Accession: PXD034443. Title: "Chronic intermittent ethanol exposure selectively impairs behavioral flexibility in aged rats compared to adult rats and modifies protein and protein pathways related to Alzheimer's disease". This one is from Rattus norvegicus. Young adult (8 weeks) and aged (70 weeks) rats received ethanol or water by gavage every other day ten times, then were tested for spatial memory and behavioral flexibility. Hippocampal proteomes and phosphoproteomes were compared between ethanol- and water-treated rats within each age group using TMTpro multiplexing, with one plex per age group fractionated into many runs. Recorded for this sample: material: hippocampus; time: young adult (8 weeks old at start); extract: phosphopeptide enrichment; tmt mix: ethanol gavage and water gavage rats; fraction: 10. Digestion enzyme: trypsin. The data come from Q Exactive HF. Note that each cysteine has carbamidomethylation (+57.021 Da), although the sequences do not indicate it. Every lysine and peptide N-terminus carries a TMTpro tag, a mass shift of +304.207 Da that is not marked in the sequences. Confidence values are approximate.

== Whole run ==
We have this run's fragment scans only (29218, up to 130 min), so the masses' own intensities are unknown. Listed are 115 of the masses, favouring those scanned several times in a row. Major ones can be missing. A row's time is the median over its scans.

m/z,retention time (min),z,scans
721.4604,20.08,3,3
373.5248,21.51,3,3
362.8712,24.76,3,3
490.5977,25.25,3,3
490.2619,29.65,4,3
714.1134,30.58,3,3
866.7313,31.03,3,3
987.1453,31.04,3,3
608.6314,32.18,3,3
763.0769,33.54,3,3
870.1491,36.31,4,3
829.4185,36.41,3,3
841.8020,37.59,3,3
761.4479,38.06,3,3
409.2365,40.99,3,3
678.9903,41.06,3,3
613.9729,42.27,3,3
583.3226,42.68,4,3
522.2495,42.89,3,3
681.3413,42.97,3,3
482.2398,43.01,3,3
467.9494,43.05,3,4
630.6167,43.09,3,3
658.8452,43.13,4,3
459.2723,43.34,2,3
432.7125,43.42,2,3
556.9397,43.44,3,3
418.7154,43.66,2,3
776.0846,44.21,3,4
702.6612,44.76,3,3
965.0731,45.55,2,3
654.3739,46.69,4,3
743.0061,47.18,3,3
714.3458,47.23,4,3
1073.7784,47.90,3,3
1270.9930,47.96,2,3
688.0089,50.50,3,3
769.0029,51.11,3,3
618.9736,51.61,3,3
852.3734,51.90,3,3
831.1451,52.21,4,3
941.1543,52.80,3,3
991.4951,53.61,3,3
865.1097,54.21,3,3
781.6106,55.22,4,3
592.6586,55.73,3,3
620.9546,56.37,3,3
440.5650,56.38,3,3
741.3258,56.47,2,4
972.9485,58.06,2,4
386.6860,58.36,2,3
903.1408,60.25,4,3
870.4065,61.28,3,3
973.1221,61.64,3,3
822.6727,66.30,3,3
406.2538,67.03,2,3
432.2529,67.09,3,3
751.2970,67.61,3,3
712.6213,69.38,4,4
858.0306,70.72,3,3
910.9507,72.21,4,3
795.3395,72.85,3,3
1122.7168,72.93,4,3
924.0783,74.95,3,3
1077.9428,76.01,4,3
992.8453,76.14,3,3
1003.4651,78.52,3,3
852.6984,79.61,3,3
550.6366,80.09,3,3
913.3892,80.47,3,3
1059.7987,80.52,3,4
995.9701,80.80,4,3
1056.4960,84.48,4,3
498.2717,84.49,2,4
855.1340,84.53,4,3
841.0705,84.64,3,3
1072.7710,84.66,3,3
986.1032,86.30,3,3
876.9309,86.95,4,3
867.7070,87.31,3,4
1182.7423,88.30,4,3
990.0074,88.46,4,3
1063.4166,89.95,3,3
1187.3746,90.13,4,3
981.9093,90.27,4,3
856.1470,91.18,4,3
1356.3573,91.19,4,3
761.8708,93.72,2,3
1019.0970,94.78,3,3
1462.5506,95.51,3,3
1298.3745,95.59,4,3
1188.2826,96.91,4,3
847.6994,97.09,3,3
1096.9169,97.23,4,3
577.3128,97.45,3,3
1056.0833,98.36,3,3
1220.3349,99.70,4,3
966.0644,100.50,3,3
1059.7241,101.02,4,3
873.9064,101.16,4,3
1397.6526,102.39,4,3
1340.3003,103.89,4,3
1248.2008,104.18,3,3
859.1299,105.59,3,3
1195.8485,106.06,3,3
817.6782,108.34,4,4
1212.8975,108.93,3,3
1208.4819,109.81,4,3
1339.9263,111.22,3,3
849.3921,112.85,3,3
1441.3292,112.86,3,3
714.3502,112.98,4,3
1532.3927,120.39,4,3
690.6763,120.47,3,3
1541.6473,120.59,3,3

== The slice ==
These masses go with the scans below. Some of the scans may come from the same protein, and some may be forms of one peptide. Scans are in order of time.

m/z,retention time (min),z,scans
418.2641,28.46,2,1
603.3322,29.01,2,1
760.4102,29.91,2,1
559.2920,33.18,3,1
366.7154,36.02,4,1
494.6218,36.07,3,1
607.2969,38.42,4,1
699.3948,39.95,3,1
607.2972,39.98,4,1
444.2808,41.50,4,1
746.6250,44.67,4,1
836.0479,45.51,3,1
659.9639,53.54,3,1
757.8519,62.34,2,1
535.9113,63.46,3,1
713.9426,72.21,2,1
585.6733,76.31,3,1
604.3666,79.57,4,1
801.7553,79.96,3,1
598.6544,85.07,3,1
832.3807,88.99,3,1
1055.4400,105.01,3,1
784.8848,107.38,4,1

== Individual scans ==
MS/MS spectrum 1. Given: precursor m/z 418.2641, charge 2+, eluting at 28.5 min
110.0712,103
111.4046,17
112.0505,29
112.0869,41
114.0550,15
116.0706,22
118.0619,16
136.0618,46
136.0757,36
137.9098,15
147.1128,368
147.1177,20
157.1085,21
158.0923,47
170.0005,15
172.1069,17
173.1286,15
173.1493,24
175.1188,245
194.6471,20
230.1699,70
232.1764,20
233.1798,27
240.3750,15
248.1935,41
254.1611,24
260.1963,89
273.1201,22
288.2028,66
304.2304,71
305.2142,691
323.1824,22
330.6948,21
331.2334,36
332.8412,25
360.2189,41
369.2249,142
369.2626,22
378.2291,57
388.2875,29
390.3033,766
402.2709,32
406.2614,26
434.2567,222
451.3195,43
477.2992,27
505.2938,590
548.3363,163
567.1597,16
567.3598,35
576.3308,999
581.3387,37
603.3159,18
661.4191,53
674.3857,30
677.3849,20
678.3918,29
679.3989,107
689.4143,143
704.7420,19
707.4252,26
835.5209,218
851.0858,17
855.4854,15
Match: unknown

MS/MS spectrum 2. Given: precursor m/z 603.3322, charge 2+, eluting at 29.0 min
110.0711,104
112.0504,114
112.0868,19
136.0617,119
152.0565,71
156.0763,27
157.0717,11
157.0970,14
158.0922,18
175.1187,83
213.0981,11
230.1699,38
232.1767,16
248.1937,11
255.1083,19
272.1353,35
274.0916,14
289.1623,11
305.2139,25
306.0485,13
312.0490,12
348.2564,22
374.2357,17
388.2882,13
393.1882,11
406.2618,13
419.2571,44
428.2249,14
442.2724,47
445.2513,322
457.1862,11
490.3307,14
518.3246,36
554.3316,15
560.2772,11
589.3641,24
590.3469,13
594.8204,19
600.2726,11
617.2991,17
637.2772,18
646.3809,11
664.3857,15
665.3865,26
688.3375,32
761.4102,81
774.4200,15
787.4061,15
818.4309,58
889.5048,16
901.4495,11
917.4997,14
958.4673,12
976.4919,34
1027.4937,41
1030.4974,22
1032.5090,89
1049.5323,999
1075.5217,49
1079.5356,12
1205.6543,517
Match: NVAGDGVNR
Confidence: very high
Protein: Rabphilin-3A (Rph3a, P47709)
Peak assignments: 1205.6543: parent, 445.2513: y4, 175.1187: y1, 761.4102: b5, 818.4309: b6, 419.2571: b1, 518.3246: b2, 272.1353: y2-NH3, 688.3375: y7, 305.2139: intact tag, 589.3641: b3, 594.8204: parent-NH3^2, 112.0868: imm. R-NH3, 158.0922: y1-NH3, 617.2991: y6, 889.5048: a7, 787.4061: y8, 917.4997: b7, 490.3307: a2, 428.2249: y4-NH3, 646.3809: b4, 289.1623: y2, 560.2772: y5, 600.2726: y6-NH3

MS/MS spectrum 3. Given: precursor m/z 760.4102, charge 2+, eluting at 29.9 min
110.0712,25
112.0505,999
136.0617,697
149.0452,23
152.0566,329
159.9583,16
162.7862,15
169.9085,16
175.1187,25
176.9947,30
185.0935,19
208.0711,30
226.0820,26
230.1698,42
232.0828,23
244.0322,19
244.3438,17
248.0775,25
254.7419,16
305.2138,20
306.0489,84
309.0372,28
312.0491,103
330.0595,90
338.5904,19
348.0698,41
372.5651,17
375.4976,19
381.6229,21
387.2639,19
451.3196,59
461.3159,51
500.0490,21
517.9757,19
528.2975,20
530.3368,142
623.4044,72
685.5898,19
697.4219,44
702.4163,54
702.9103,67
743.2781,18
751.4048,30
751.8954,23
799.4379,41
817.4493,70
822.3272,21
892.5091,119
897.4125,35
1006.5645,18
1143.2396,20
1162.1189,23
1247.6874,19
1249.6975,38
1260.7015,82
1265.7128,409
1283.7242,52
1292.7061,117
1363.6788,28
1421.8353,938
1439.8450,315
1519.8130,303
Match: RS(ph)PGDTAK
Confidence: high
Protein: Peroxisomal biogenesis factor 19 (Pex19, Q9QYU1)
Peak assignments: 1519.8130: parent, 530.3368: b2-H3PO4, 892.5091: y6, 623.4044: y3, 451.3196: y1, 461.3159: b1, 799.4379: b5-H3PO4, 897.4125: b5, 751.4048: parent-H2O^2, 751.8954: parent-NH3^2, 305.2138: intact tag

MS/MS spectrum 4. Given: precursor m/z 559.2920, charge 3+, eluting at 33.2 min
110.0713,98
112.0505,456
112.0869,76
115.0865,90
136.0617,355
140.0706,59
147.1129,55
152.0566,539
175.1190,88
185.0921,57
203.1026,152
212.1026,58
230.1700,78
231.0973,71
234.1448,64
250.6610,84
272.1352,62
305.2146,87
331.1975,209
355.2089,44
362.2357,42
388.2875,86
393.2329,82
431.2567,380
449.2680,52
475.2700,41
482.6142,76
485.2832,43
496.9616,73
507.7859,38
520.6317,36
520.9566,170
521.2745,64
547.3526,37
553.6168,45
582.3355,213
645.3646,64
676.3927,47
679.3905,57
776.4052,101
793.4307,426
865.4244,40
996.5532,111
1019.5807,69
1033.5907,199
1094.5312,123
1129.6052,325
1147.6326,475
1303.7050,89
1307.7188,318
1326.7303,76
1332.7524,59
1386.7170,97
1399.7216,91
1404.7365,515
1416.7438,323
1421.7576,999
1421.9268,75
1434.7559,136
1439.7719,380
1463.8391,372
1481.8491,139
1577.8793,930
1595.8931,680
Match: GS(ph)PTRPNPPVRN
Confidence: high
Protein: Dihydropyrimidinase-related protein 3 (Dpysl3, Q62952)
Peak assignments: 1147.6326: y10, 793.4307: y7, 431.2567: b2-H3PO4, 582.3355: y5, 1094.5312: b7, 996.5532: b7-H3PO4, 776.4052: y7-NH3, 305.2146: intact tag, 393.2329: b5-H3PO4^2, 112.0869: imm. R-NH3, 645.3646: b10-H3PO4^2, 272.1352: y2-NH3, 553.6168: parent-NH3^3, 355.2089: internal-PTR, 485.2832: y4, 362.2357: b1, 475.2700: y8^2, 865.4244: b5-H2O

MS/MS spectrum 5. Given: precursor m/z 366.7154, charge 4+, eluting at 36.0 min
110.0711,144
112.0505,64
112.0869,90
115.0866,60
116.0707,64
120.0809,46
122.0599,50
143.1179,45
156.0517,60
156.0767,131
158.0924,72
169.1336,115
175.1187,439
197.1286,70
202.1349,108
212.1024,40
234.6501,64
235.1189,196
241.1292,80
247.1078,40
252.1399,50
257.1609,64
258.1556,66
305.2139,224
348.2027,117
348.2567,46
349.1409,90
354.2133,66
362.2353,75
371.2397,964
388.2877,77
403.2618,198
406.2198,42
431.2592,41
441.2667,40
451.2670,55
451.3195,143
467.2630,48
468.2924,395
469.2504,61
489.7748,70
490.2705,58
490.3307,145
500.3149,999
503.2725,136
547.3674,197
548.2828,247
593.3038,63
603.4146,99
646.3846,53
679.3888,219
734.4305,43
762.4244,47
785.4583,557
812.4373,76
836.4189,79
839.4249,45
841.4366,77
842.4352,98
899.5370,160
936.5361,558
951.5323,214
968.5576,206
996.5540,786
Match: GS(-h2o)PTRPNPPVR
Confidence: moderate
Other possibilities: GSPT(-h2o)RPNPPVR (very low)
Protein: Dihydropyrimidinase-related protein 3 (Dpysl3, Q62952)
Peak assignments for the first candidate: 500.3149: a3, 371.2397: y3, 996.5540: b7, 936.5361: y8, 785.4583: b5, 175.1187: y1, 468.2924: y4, 305.2139: intact tag, 679.3888: y6, 968.5576: a7, 403.2618: a2, 169.1336: internal-PV-CO, 112.0869: imm. R-NH3, 362.2353: b1, 158.0924: y1-NH3, 197.1286: internal-PV, 489.7748: b7-H2O^2, 258.1556: internal-TR, 354.2133: y3-NH3, 257.1609: y2-NH3, 234.6501: y4^2, 469.2504: internal-TRPN, 490.2705: b7-NH3^2, 451.2670: y4-NH3, 431.2592: b2, 212.1024: internal-PN

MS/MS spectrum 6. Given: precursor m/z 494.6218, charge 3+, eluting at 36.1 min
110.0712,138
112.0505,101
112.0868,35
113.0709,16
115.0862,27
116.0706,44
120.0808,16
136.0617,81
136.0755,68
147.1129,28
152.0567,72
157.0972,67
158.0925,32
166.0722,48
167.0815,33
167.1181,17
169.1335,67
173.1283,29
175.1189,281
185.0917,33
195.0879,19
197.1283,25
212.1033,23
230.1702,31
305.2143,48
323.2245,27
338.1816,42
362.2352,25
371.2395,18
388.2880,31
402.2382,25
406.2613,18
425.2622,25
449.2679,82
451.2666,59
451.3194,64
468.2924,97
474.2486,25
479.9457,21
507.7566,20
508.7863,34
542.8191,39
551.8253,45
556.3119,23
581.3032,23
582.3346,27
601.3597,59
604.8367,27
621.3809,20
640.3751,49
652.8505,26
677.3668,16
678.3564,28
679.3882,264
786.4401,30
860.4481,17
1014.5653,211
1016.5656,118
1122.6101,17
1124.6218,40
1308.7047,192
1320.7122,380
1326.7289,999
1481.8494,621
Match: GSPTRPNPPVR
Confidence: very high
Protein: Dihydropyrimidinase-related protein 3 (Dpysl3, Q62952)
Peak assignments: 1481.8494: parent, 175.1189: y1, 679.3882: y6, 1014.5653: b7, 1016.5656: y9-NH3, 468.2924: y4, 449.2679: b2, 451.2666: y4-NH3, 305.2143: intact tag, 112.0868: imm. R-NH3, 508.7863: y9-NH3^2, 158.0925: y1-NH3, 786.4401: b5-NH3, 604.8367: b9^2, 582.3346: y5, 362.2352: b1, 402.2382: b5^2, 556.3119: b8^2, 371.2395: y3

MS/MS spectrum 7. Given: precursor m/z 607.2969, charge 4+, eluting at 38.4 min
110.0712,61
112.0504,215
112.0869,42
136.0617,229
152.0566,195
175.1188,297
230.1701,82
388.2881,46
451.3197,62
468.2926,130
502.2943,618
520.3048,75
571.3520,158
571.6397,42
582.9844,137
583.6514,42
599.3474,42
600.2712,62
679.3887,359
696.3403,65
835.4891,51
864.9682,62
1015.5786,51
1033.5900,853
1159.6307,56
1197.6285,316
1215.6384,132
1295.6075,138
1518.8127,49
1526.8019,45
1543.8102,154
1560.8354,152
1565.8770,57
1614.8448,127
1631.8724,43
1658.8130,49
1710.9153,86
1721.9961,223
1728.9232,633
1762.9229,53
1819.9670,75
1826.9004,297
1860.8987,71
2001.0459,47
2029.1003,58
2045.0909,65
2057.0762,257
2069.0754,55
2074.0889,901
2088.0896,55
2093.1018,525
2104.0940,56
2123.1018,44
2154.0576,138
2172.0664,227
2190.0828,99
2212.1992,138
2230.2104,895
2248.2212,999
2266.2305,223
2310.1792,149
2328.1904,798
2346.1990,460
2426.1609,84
Against scan 6, this peptide measures about 944.31 Da heavier. Shared peaks include scan 6's y1, y4 and y6.
Match: GGT(ph)PAGSTRGS(ph)PTRPNPPVR
Confidence: moderate
Other possibilities: GGT(ph)PAGS(ph)TRGSPTRPNPPVR (very low)
Protein: Dihydropyrimidinase-related protein 3 (Dpysl3, Q62952)
Peak assignments for the first candidate: 1033.5900: y9, 1728.9232: y17-H3PO4, 502.2943: b3-H3PO4, 679.3887: y6, 1826.9004: y17, 175.1188: y1, 1560.8354: y15-H3PO4, 1295.6075: b11-H3PO4, 468.2926: y4, 2426.1609: parent, 1860.8987: b16-H3PO4, 600.2712: b3, 864.9682: y17-H3PO4^2, 1159.6307: y11-H3PO4, 835.4891: y7, 1015.5786: y9-H2O, 1658.8130: y15, 1631.8724: y16-H3PO4, 599.3474: b4-H3PO4, 112.0869: imm. R-NH3

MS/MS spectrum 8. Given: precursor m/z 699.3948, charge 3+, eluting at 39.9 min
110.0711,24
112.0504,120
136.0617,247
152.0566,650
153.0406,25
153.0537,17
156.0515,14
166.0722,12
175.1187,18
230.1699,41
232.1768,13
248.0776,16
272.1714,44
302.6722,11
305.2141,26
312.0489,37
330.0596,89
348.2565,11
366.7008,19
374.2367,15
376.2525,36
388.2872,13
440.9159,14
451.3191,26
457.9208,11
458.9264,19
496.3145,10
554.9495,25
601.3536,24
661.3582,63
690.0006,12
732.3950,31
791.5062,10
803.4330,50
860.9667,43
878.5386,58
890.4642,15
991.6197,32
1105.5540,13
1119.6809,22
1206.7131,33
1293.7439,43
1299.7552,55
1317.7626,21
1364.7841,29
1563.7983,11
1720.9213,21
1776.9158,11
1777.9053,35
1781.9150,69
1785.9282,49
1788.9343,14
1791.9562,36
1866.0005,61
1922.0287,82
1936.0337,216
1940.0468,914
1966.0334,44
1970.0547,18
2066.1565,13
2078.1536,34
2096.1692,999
Match: AGGGGGAASSQLSSKPR
Confidence: high
Protein: Centromere protein V (Cenpv, D4A9A3)
Peak assignments: 2096.1692: parent, 661.3582: b6, 878.5386: y5, 803.4330: b8, 272.1714: y2, 860.9667: y16^2, 1293.7439: y9, 376.2525: b1, 1206.7131: y8, 991.6197: y6, 732.3950: b7, 1364.7841: y10, 305.2141: intact tag, 1119.6809: y7, 1720.9213: y16, 175.1187: y1, 890.4642: b9, 1105.5540: b11, 348.2565: a1, 496.3145: y6^2, 791.5062: y4

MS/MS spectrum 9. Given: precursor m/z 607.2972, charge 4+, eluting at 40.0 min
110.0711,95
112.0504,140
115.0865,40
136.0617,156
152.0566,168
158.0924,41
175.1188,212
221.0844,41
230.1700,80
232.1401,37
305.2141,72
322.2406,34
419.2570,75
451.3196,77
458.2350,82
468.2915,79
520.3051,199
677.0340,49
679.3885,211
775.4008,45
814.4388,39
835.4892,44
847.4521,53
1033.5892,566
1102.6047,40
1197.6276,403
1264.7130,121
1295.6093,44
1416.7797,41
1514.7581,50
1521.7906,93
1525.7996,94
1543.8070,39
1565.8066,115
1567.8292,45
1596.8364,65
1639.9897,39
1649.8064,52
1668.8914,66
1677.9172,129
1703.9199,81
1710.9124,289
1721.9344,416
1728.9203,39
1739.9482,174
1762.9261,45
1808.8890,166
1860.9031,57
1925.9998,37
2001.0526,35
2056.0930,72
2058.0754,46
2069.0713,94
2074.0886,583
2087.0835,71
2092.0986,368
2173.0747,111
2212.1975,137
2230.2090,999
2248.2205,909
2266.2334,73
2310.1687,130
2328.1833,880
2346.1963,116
Against scan 6, the neutral mass is about 944.32 Da heavier. Recurring here: scan 6's y1, y4 and y6.
Match: GGTPAGS(ph)TRGS(ph)PTRPNPPVR
Confidence: moderate
Other possibilities: GGTPAGST(ph)RGS(ph)PTRPNPPVR (very low)
Protein: Dihydropyrimidinase-related protein 3 (Dpysl3, Q62952)
Peak assignments for the first candidate: 1033.5892: y9, 175.1188: y1, 679.3885: y6, 520.3051: b3, 1808.8890: y17-H3PO4, 468.2915: y4, 419.2570: b2, 305.2141: intact tag, 1860.9031: b16-H3PO4, 1649.8064: b14-H3PO4, 1514.7581: y13, 835.4892: y7, 1295.6093: b11-H3PO4, 158.0924: y1-NH3, 1416.7797: y13-H3PO4, 1102.6047: y10-H3PO4, 814.4388: b7-H3PO4

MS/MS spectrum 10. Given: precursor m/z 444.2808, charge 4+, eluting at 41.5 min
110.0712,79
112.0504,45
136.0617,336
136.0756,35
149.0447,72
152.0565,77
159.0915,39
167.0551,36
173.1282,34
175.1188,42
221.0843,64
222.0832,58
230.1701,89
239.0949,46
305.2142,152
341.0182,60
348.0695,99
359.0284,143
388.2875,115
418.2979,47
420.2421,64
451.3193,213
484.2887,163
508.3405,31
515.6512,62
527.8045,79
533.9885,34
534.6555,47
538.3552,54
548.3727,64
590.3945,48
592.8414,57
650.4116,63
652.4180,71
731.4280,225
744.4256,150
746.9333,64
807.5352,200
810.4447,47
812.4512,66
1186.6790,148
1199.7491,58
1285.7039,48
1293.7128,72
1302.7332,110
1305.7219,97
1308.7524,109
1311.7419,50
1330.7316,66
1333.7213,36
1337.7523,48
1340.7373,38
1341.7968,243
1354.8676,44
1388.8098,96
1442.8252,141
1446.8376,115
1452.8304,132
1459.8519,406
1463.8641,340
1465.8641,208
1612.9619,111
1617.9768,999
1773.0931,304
Match: DKDSIRK
Confidence: high
Protein: NADH dehydrogenase [ubiquinone] 1 alpha subcomplex subunit 9, mitochondrial (Ndufa9, Q5BK63)
Peak assignments: 451.3193: y1, 807.5352: y4, 484.2887: b3^2, 305.2142: intact tag, 527.8045: b4^2, 420.2421: b1, 590.3945: y2-NH3, 1354.8676: y6

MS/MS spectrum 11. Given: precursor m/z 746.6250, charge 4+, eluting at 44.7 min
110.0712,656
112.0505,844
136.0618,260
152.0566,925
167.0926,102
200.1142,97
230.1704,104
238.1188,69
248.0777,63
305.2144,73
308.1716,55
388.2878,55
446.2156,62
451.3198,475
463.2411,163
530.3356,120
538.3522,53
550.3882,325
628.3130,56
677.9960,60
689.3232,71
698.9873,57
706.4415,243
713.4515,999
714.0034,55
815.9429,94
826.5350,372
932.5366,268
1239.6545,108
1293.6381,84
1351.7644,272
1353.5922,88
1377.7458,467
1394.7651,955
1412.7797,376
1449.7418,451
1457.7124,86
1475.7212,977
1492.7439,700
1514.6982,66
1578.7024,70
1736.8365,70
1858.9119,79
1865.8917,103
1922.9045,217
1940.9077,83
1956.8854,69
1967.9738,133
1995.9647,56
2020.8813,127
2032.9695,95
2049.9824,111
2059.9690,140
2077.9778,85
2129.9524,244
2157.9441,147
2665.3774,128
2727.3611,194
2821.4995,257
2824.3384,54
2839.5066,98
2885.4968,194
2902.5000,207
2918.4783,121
Match: QS(ph)PTHEM(ox)NPRGAQEGHIYVK
Confidence: moderate
Other possibilities: QSPT(ph)HEM(ox)NPRGAQEGHIYVK (very low)
Protein: Opalin (Opalin, A0ABK0LHC2)
Peak assignments for the first candidate: 713.4515: y3, 110.0712: imm. H, 451.3198: y1, 826.5350: y4, 550.3882: y2, 2129.9524: a16, 1922.9045: b15-H3PO4, 2157.9441: b16, 2059.9690: b16-H3PO4, 2020.8813: b15, 1865.8917: b14-H3PO4, 305.2144: intact tag, 1578.7024: b10, 1736.8365: b13-H3PO4, 1956.8854: b15-CH4SO, 1514.6982: b10-CH4SO, 308.1716: internal-GHI

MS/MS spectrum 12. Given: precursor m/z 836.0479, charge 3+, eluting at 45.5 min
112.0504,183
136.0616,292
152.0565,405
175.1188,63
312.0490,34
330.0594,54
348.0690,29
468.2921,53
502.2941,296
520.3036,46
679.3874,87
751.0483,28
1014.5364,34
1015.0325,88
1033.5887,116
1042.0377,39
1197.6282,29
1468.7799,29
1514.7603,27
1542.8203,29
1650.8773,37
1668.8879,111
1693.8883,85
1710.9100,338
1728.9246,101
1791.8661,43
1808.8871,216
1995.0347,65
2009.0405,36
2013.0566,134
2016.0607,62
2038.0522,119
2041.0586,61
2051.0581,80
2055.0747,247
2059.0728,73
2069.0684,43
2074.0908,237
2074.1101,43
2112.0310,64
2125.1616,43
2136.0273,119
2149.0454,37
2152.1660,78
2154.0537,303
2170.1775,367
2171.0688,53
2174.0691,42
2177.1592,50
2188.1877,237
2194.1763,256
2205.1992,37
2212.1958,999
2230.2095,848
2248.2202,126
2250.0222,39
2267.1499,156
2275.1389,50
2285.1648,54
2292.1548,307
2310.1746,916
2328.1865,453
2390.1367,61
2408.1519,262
Match: GGT(ph)PAGS(ph)TRGS(ph)PTRPNPPVR
Confidence: low
Other possibilities: GGT(ph)PAGST(ph)RGS(ph)PTRPNPPVR (very low); GGTPAGS(ph)T(ph)RGS(ph)PTRPNPPVR (very low)
Protein: Dihydropyrimidinase-related protein 3 (Dpysl3, Q62952), if the peptide is right
Peak assignments for the first candidate: 502.2941: b3-H3PO4, 1808.8871: y17-H3PO4, 1033.5887: y9, 679.3874: y6, 175.1188: y1, 468.2921: y4, 1514.7603: y13

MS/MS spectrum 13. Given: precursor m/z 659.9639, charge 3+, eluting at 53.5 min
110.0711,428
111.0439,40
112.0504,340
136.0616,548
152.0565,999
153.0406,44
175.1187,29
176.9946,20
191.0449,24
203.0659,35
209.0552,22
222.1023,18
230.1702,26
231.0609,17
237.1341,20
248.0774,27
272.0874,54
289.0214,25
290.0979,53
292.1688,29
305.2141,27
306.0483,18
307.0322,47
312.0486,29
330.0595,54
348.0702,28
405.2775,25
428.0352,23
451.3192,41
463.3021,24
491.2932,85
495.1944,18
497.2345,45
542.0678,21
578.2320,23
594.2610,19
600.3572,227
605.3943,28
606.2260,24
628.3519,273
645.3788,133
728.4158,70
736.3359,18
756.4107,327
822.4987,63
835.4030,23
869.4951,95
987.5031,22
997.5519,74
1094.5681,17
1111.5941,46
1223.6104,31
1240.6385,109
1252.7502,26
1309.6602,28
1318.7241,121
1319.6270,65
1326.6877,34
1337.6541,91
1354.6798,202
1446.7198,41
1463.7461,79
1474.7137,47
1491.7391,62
Match: WHQLQNENHVS(ph)SD
Confidence: low
Other possibilities: WHQLQNENHVSS(ph)D (low)
Protein: Rabphilin-3A (Rph3a, P47709)
Peak assignments for the first candidate: 110.0711: imm. H, 756.4107: b3, 628.3519: b2, 600.3572: a2, 1354.6798: b8, 1240.6385: b7, 869.4951: b4, 1337.6541: b8-NH3, 491.2932: b1, 1463.7461: a9, 997.5519: b5, 728.4158: a3, 1491.7391: b9, 290.0979: y3-H3PO4, 1474.7137: b9-NH3, 1111.5941: b6, 203.0659: y2-H2O, 1326.6877: a8, 1223.6104: b7-NH3, 305.2141: intact tag, 463.3021: a1, 237.1341: internal-HV, 495.1944: internal-NENH, 1094.5681: b6-NH3

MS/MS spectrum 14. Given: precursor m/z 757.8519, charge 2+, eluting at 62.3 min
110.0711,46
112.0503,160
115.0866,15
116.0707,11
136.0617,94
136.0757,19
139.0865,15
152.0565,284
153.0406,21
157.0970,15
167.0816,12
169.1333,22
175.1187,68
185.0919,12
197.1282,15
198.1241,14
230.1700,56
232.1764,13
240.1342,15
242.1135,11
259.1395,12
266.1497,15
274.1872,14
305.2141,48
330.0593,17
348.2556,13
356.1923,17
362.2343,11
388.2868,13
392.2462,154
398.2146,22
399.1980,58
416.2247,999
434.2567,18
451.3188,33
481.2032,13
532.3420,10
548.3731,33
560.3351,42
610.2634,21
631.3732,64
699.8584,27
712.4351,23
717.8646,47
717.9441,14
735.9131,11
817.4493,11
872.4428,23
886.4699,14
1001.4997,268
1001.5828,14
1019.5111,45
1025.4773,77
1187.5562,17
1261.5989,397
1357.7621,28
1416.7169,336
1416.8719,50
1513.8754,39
Match: SPAAWS(ph)DPGSR
Confidence: very high
Protein: Rho GTPase activating protein 23 (Arhgap23, F1M2D4)
Peak assignments: 416.2247: y4, 1001.4997: b7-H3PO4, 392.2462: b1, 1025.4773: y10-H3PO4, 175.1187: y1, 631.3732: b4, 399.1980: y4-NH3, 305.2141: intact tag, 560.3351: b3, 398.2146: y4-H2O, 240.1342: internal-PAA, 886.4699: b6-H3PO4, 242.1135: internal-PGS, 817.4493: b5, 532.3420: a3

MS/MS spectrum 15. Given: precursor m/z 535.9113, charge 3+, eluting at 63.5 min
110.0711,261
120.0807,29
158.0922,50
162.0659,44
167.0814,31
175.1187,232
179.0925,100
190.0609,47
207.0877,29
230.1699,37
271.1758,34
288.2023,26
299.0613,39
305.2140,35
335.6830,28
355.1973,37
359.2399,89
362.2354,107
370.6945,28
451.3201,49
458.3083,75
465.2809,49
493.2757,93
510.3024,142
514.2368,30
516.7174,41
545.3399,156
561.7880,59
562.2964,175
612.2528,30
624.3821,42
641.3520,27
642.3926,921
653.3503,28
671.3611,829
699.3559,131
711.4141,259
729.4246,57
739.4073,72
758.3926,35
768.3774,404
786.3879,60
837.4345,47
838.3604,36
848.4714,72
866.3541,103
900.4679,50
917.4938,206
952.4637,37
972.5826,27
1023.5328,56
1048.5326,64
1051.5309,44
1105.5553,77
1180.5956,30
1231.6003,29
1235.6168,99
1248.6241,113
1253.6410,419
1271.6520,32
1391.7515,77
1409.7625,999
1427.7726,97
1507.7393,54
Match: GMS(ph)HS(ph)PSVALR
Confidence: very high
Protein: Prospero-related homeobox 1 (Predicted) (Prox1, A6JGW7)
Peak assignments: 642.3926: y6, 110.0711: imm. H, 711.4141: y7-H3PO4, 175.1187: y1, 562.2964: b3-H3PO4, 545.3399: y5, 699.3559: b4-H3PO4, 362.2354: b1, 866.3541: b5-H3PO4, 493.2757: b2, 359.2399: y3, 458.3083: y4, 848.4714: y8-H3PO4, 158.0922: y1-NH3, 465.2809: a2, 624.3821: y6-H2O, 355.1973: internal-PSVA, 305.2140: intact tag, 271.1758: y2-NH3, 288.2023: y2

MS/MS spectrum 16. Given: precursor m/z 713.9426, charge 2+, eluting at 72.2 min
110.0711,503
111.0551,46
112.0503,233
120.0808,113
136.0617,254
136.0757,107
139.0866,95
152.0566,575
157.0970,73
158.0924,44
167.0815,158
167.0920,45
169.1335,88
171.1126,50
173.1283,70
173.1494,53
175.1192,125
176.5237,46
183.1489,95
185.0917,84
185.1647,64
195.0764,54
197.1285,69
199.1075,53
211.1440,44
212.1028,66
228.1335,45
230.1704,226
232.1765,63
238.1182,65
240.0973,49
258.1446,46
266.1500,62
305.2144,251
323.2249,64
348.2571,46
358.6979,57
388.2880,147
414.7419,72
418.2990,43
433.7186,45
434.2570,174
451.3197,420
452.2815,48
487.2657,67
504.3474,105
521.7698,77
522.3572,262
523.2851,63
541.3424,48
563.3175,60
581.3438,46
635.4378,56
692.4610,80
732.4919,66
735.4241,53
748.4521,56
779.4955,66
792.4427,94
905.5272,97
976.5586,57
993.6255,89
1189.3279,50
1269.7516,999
Match: ETLSGLAK
Confidence: very high
Protein: Peroxisomal biogenesis factor 19 (Pex19, Q9QYU1)
Peak assignments: 451.3197: y1, 522.3572: y2, 305.2144: intact tag, 434.2570: b1, 504.3474: y2-H2O, 905.5272: b6, 792.4427: b5, 993.6255: y7, 692.4610: y4, 779.4955: y5, 976.5586: b7, 635.4378: y3, 735.4241: b4

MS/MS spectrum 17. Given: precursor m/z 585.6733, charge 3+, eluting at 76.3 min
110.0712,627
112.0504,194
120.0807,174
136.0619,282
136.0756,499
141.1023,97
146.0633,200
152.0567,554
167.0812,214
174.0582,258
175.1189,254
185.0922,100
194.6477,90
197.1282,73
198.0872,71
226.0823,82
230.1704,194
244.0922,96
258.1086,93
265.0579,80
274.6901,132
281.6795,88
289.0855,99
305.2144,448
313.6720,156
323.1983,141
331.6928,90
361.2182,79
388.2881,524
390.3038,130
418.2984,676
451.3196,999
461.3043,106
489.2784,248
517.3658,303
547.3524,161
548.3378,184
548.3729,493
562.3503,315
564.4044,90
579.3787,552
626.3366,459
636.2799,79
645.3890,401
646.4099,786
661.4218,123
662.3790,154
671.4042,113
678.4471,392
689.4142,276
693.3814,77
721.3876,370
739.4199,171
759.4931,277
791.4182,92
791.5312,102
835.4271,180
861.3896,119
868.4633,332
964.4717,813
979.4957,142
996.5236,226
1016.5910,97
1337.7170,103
Match: LVEIQELHQSVR
Confidence: very high
Protein: Coiled-coil domain-containing protein 22 (Ccdc22, P86182)
Peak assignments: 646.4099: b3, 418.2984: b1, 110.0712: imm. H, 626.3366: y5, 305.2144: intact tag, 868.4633: y7, 517.3658: b2, 759.4931: b4, 175.1189: y1, 489.2784: y4, 996.5236: y8, 739.4199: y6, 313.6720: y5^2, 979.4957: y8-NH3, 390.3038: a1, 1337.7170: y11, 1016.5910: b6, 361.2182: y3

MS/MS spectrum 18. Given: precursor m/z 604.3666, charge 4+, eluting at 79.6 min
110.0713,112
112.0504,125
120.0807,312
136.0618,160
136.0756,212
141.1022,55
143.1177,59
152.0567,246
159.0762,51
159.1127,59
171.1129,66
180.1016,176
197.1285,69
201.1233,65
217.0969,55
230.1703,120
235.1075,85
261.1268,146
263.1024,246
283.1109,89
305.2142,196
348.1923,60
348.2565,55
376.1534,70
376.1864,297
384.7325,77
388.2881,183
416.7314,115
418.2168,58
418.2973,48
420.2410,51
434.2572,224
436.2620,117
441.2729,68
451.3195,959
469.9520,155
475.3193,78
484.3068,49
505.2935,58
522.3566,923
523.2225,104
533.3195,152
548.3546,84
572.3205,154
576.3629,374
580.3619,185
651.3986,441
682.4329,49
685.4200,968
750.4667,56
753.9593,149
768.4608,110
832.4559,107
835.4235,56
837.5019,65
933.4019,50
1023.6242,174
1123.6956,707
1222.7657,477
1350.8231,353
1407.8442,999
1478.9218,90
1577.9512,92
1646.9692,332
Match: TKEGVVQGVASVAEK
Confidence: very high
Protein: Beta-synuclein (Sncb, Q63754)
Peak assignments: 1407.8442: b8, 451.3195: y1, 1123.6956: b5, 1222.7657: b6, 651.3986: y3, 1350.8231: b7, 1646.9692: b11-H2O, 305.2142: intact tag, 580.3619: y2, 753.9593: b9^2, 1577.9512: b10, 837.5019: y5, 750.4667: y4, 484.3068: b3^2

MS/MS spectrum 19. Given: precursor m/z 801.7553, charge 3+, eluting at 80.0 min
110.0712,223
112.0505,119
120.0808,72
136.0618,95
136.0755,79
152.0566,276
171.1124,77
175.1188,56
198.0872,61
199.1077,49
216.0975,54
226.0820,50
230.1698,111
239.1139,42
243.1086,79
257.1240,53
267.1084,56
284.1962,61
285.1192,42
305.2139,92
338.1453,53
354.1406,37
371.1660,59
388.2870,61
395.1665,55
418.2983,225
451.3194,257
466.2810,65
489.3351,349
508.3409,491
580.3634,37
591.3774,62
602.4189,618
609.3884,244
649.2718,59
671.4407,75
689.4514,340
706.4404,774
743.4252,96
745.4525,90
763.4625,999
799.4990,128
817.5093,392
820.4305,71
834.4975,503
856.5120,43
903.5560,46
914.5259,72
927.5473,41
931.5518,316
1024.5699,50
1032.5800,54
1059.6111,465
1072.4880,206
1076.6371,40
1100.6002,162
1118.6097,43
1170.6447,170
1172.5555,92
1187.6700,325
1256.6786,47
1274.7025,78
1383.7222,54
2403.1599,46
Match: LALSQNQQSS(ph)GAAGPTGK
Confidence: high
Other possibilities: LALSQNQQS(ph)SGAAGPTGK (very low)
Protein: Luc7-like protein (A0ABK0LUQ5)
Peak assignments for the first candidate: 763.4625: y5, 706.4404: y4, 602.4189: b3, 834.4975: y6, 508.3409: y2, 1059.6111: b7, 817.5093: b5, 489.3351: b2, 689.4514: b4, 1187.6700: b8, 931.5518: b6, 451.3194: y1, 609.3884: y3, 418.2983: b1, 1170.6447: b8-NH3, 799.4990: b5-H2O, 305.2139: intact tag, 745.4525: y5-H2O, 243.1086: internal-QN, 1274.7025: b9, 171.1124: internal-PT-CO, 671.4407: b4-H2O, 914.5259: b6-NH3, 591.3774: y3-H2O, 198.0872: internal-SQ-H2O, 371.1660: internal-QNQ, 216.0975: internal-SQ, 257.1240: internal-QQ, 199.1077: internal-PT, 903.5560: a6, 1118.6097: y10-H3PO4

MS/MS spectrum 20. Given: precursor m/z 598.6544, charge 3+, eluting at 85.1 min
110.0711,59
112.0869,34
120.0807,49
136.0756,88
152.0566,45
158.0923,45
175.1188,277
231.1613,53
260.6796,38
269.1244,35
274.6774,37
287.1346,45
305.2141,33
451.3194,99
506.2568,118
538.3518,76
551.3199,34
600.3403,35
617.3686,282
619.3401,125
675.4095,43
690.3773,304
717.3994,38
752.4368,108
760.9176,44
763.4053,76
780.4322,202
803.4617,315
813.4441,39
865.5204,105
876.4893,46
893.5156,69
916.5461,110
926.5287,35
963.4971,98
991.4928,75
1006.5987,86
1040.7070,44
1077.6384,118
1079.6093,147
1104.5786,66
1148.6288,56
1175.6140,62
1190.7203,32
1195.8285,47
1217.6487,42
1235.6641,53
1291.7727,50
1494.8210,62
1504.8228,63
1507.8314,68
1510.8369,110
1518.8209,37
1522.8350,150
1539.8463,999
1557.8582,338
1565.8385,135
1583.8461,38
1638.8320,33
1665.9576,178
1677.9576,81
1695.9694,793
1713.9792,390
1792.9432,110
Match: RSS(ph)YLLAITTER
Confidence: high
Protein: Rho GTPase activating protein 23 (Arhgap23, F1M2D4)
Peak assignments: 803.4617: y7, 690.3773: y6, 617.3686: b3-H3PO4, 175.1188: y1, 780.4322: b4-H3PO4, 1079.6093: y9, 619.3401: y5, 506.2568: y4, 1077.6384: b7-H3PO4, 916.5461: y8, 963.4971: a5, 136.0756: imm. Y, 1006.5987: b6-H3PO4, 991.4928: b5, 893.5156: b5-H3PO4, 1104.5786: b6, 1175.6140: b7, 1148.6288: y10-H3PO4, 1235.6641: y11-H3PO4, 231.1613: b1^2, 1291.7727: b9-H3PO4, 158.0923: y1-NH3, 287.1346: y2-NH3, 274.6774: b2^2, 112.0869: imm. R-NH3, 305.2141: intact tag, 1190.7203: b8-H3PO4

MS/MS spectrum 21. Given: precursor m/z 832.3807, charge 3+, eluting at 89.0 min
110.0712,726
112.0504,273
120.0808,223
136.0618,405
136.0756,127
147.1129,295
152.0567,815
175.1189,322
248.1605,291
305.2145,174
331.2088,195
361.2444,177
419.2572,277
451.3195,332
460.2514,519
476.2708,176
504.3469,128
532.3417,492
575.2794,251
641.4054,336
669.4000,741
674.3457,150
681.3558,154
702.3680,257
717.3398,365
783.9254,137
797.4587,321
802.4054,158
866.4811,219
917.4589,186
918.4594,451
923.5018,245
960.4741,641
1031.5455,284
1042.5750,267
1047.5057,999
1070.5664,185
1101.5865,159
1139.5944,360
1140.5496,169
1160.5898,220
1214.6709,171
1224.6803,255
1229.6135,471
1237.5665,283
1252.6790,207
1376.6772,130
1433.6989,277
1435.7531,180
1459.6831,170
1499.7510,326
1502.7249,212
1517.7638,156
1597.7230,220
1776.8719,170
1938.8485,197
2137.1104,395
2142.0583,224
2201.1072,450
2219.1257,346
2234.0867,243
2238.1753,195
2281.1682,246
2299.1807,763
Match: NLHQS(ph)GFS(ph)LSGTQVDEGVR
Confidence: very high
Protein: Dihydropyrimidinase-related protein 3 (Dpysl3, Q62952)
Peak assignments: 1047.5057: y10, 669.4000: b3, 110.0712: imm. H, 960.4741: y9, 460.2514: y4, 532.3417: b2, 1229.6135: y12-H3PO4, 641.4054: a3, 175.1189: y1, 797.4587: b4, 1237.5665: b8-H3PO4, 1433.6989: y14-H3PO4, 419.2572: b1, 575.2794: y5, 923.5018: b6-H3PO4, 120.0808: imm. F, 1160.5898: y11, 866.4811: b5-H3PO4, 331.2088: y3, 1070.5664: b7-H3PO4, 305.2145: intact tag, 802.4054: y7, 674.3457: y6, 1376.6772: y13-H3PO4, 504.3469: a2

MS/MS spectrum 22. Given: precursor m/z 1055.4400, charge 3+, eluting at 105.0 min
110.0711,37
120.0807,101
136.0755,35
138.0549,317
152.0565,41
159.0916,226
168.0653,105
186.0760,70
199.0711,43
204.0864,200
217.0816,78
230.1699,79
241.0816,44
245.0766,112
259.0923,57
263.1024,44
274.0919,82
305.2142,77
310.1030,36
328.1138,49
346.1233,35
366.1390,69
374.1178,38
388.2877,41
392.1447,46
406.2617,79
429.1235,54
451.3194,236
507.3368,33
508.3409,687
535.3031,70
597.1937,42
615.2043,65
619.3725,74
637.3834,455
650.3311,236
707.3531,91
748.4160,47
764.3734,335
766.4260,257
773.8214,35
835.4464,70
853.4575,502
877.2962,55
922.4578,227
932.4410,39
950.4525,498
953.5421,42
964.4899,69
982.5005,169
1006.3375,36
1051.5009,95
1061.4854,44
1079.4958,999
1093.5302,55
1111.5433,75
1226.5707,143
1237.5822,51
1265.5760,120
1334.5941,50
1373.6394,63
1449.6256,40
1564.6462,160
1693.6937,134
Match: TEDGGWEWS(ph)DDEFDEESEEGK
Confidence: very high
Protein: Serine/threonine-protein kinase OSR1 (Oxsr1, A0A8I5ZNK2)
Peak assignments: 1079.4958: b7, 508.3409: y2, 853.4575: y5, 950.4525: b6, 637.3834: y3, 764.3734: b5, 766.4260: y4, 451.3194: y1, 650.3311: b3, 922.4578: a6, 159.0916: imm. W, 982.5005: y6, 1564.6462: b11-H3PO4, 1226.5707: y8, 1693.6937: b12-H3PO4, 1265.5760: b8, 245.0766: internal-ED, 120.0807: imm. F, 1051.5009: a7, 707.3531: b4, 406.2617: b1, 217.0816: internal-ES, 305.2142: intact tag, 1111.5433: y7, 619.3725: y3-H2O, 535.3031: b2, 835.4464: y5-H2O, 964.4899: y6-H2O, 1373.6394: y9, 259.0923: internal-EE, 1093.5302: y7-H2O, 1237.5822: a8, 1334.5941: b9-H3PO4, 328.1138: internal-EES-H2O, 748.4160: y4-H2O, 392.1447: internal-DEF, 241.0816: internal-EE-H2O, 1061.4854: b7-H2O, 263.1024: internal-FD, 199.0711: internal-ES-H2O, 1449.6256: b10-H3PO4, 932.4410: b6-H2O, 374.1178: internal-DEE, 346.1233: internal-EES

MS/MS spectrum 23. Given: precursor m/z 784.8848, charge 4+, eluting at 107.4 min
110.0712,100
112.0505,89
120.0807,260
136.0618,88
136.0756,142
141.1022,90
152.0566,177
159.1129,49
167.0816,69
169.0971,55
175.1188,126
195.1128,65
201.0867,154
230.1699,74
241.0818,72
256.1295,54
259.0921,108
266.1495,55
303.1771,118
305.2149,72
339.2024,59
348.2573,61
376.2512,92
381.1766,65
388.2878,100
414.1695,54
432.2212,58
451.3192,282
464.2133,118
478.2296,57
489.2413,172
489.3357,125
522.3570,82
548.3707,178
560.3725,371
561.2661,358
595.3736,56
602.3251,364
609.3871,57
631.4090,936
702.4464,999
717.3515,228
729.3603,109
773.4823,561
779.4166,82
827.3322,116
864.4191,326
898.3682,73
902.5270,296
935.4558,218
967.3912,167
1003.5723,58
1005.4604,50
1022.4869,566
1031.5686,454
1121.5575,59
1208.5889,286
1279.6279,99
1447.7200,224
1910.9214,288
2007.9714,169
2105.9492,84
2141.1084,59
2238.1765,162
Match: ALAAAAEEPPPADT(ph)PAASVSAFDLGEQR
Confidence: very high
Protein: Centromere protein V (Cenpv, D4A9A3)
Peak assignments: 702.4464: b5, 631.4090: b4, 1022.4869: y9, 773.4823: b6, 1031.5686: b8, 560.3725: b3, 602.3251: y5, 864.4191: y7, 902.5270: b7, 1910.9214: b17-H2O, 1208.5889: y11, 120.0807: imm. F, 717.3515: y6, 1447.7200: y14, 935.4558: y8, 489.2413: y4, 2007.9714: y20-H3PO4, 201.0867: internal-AE, 175.1188: y1, 489.3357: b2, 303.1771: y2, 259.0921: internal-EE, 1279.6279: y12, 376.2512: b1, 141.1022: internal-PA-CO, 2105.9492: y20, 305.2149: intact tag, 241.0818: internal-EE-H2O, 195.1128: internal-PP, 381.1766: internal-PPAD, 348.2573: a1, 1121.5575: y10, 1003.5723: a8, 432.2212: y3, 478.2296: internal-PPPAD, 169.0971: internal-PA, 266.1495: internal-PPA, 1005.4604: y9-NH3

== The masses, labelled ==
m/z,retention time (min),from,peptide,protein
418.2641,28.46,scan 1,unassigned,-
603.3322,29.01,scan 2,NVAGDGVNR,Rph3a
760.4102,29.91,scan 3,RS(ph)PGDTAK,Pex19
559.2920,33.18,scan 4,GS(ph)PTRPNPPVRN,Dpysl3
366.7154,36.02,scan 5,GS(-h2o)PTRPNPPVR (site uncertain),Dpysl3
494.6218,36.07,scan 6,GSPTRPNPPVR,Dpysl3
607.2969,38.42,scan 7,GGT(ph)PAGSTRGS(ph)PTRPNPPVR (site uncertain),Dpysl3
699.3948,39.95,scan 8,AGGGGGAASSQLSSKPR,Cenpv
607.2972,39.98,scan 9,GGTPAGS(ph)TRGS(ph)PTRPNPPVR (site uncertain),Dpysl3
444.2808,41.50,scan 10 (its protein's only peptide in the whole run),DKDSIRK,Ndufa9 (rests on one peptide)
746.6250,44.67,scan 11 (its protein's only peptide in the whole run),QS(ph)PTHEM(ox)NPRGAQEGHIYVK (site uncertain),Opalin (rests on one peptide)
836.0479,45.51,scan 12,GGT(ph)PAGS(ph)TRGS(ph)PTRPNPPVR (only a guess),"Dpysl3, if the peptide is right"
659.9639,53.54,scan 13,WHQLQNENHVS(ph)SD (site uncertain),Rph3a
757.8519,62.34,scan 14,SPAAWS(ph)DPGSR,Arhgap23
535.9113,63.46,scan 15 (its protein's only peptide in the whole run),GMS(ph)HS(ph)PSVALR,Prox1 (rests on one peptide)
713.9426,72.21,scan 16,ETLSGLAK,Pex19
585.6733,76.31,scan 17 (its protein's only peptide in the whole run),LVEIQELHQSVR,Ccdc22 (rests on one peptide)
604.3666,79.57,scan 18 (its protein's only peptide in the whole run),TKEGVVQGVASVAEK,Sncb (rests on one peptide)
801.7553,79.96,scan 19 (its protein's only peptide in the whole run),LALSQNQQSS(ph)GAAGPTGK (site uncertain),Luc7-like protein (A0ABK0LUQ5) (rests on one peptide)
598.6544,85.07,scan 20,RSS(ph)YLLAITTER,Arhgap23
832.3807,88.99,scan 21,NLHQS(ph)GFS(ph)LSGTQVDEGVR,Dpysl3
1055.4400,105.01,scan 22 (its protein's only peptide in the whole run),TEDGGWEWS(ph)DDEFDEESEEGK,Oxsr1 (rests on one peptide)
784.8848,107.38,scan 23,ALAAAAEEPPPADT(ph)PAASVSAFDLGEQR,Cenpv

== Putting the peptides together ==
- Scans 2 and 13: 2 peptides of Rabphilin-3A (Rph3a, P47709). These scans cover residues 85-93 and 672-684 of its 684 residues.
- Scans 3 and 16: 2 peptides of Peroxisomal biogenesis factor 19 (Pex19, Q9QYU1). These scans cover residues 53-60 and 131-138 of its 299 residues.
- Scans 4, 5, 6, 7, 9 and 21: 4 peptides of Dihydropyrimidinase-related protein 3 (Dpysl3, Q62952). These scans cover residues 512-550 of its 570 residues. Scan 12 may belong here too.
- Scans 8 and 23: 2 peptides of Centromere protein V (Cenpv, D4A9A3). These scans cover residues 40-56 and 63-90 of its 250 residues.
- Scans 14 and 20: 2 peptides of Rho GTPase activating protein 23 (Arhgap23, F1M2D4). These scans cover residues 250-260 and 636-647 of its 1505 residues.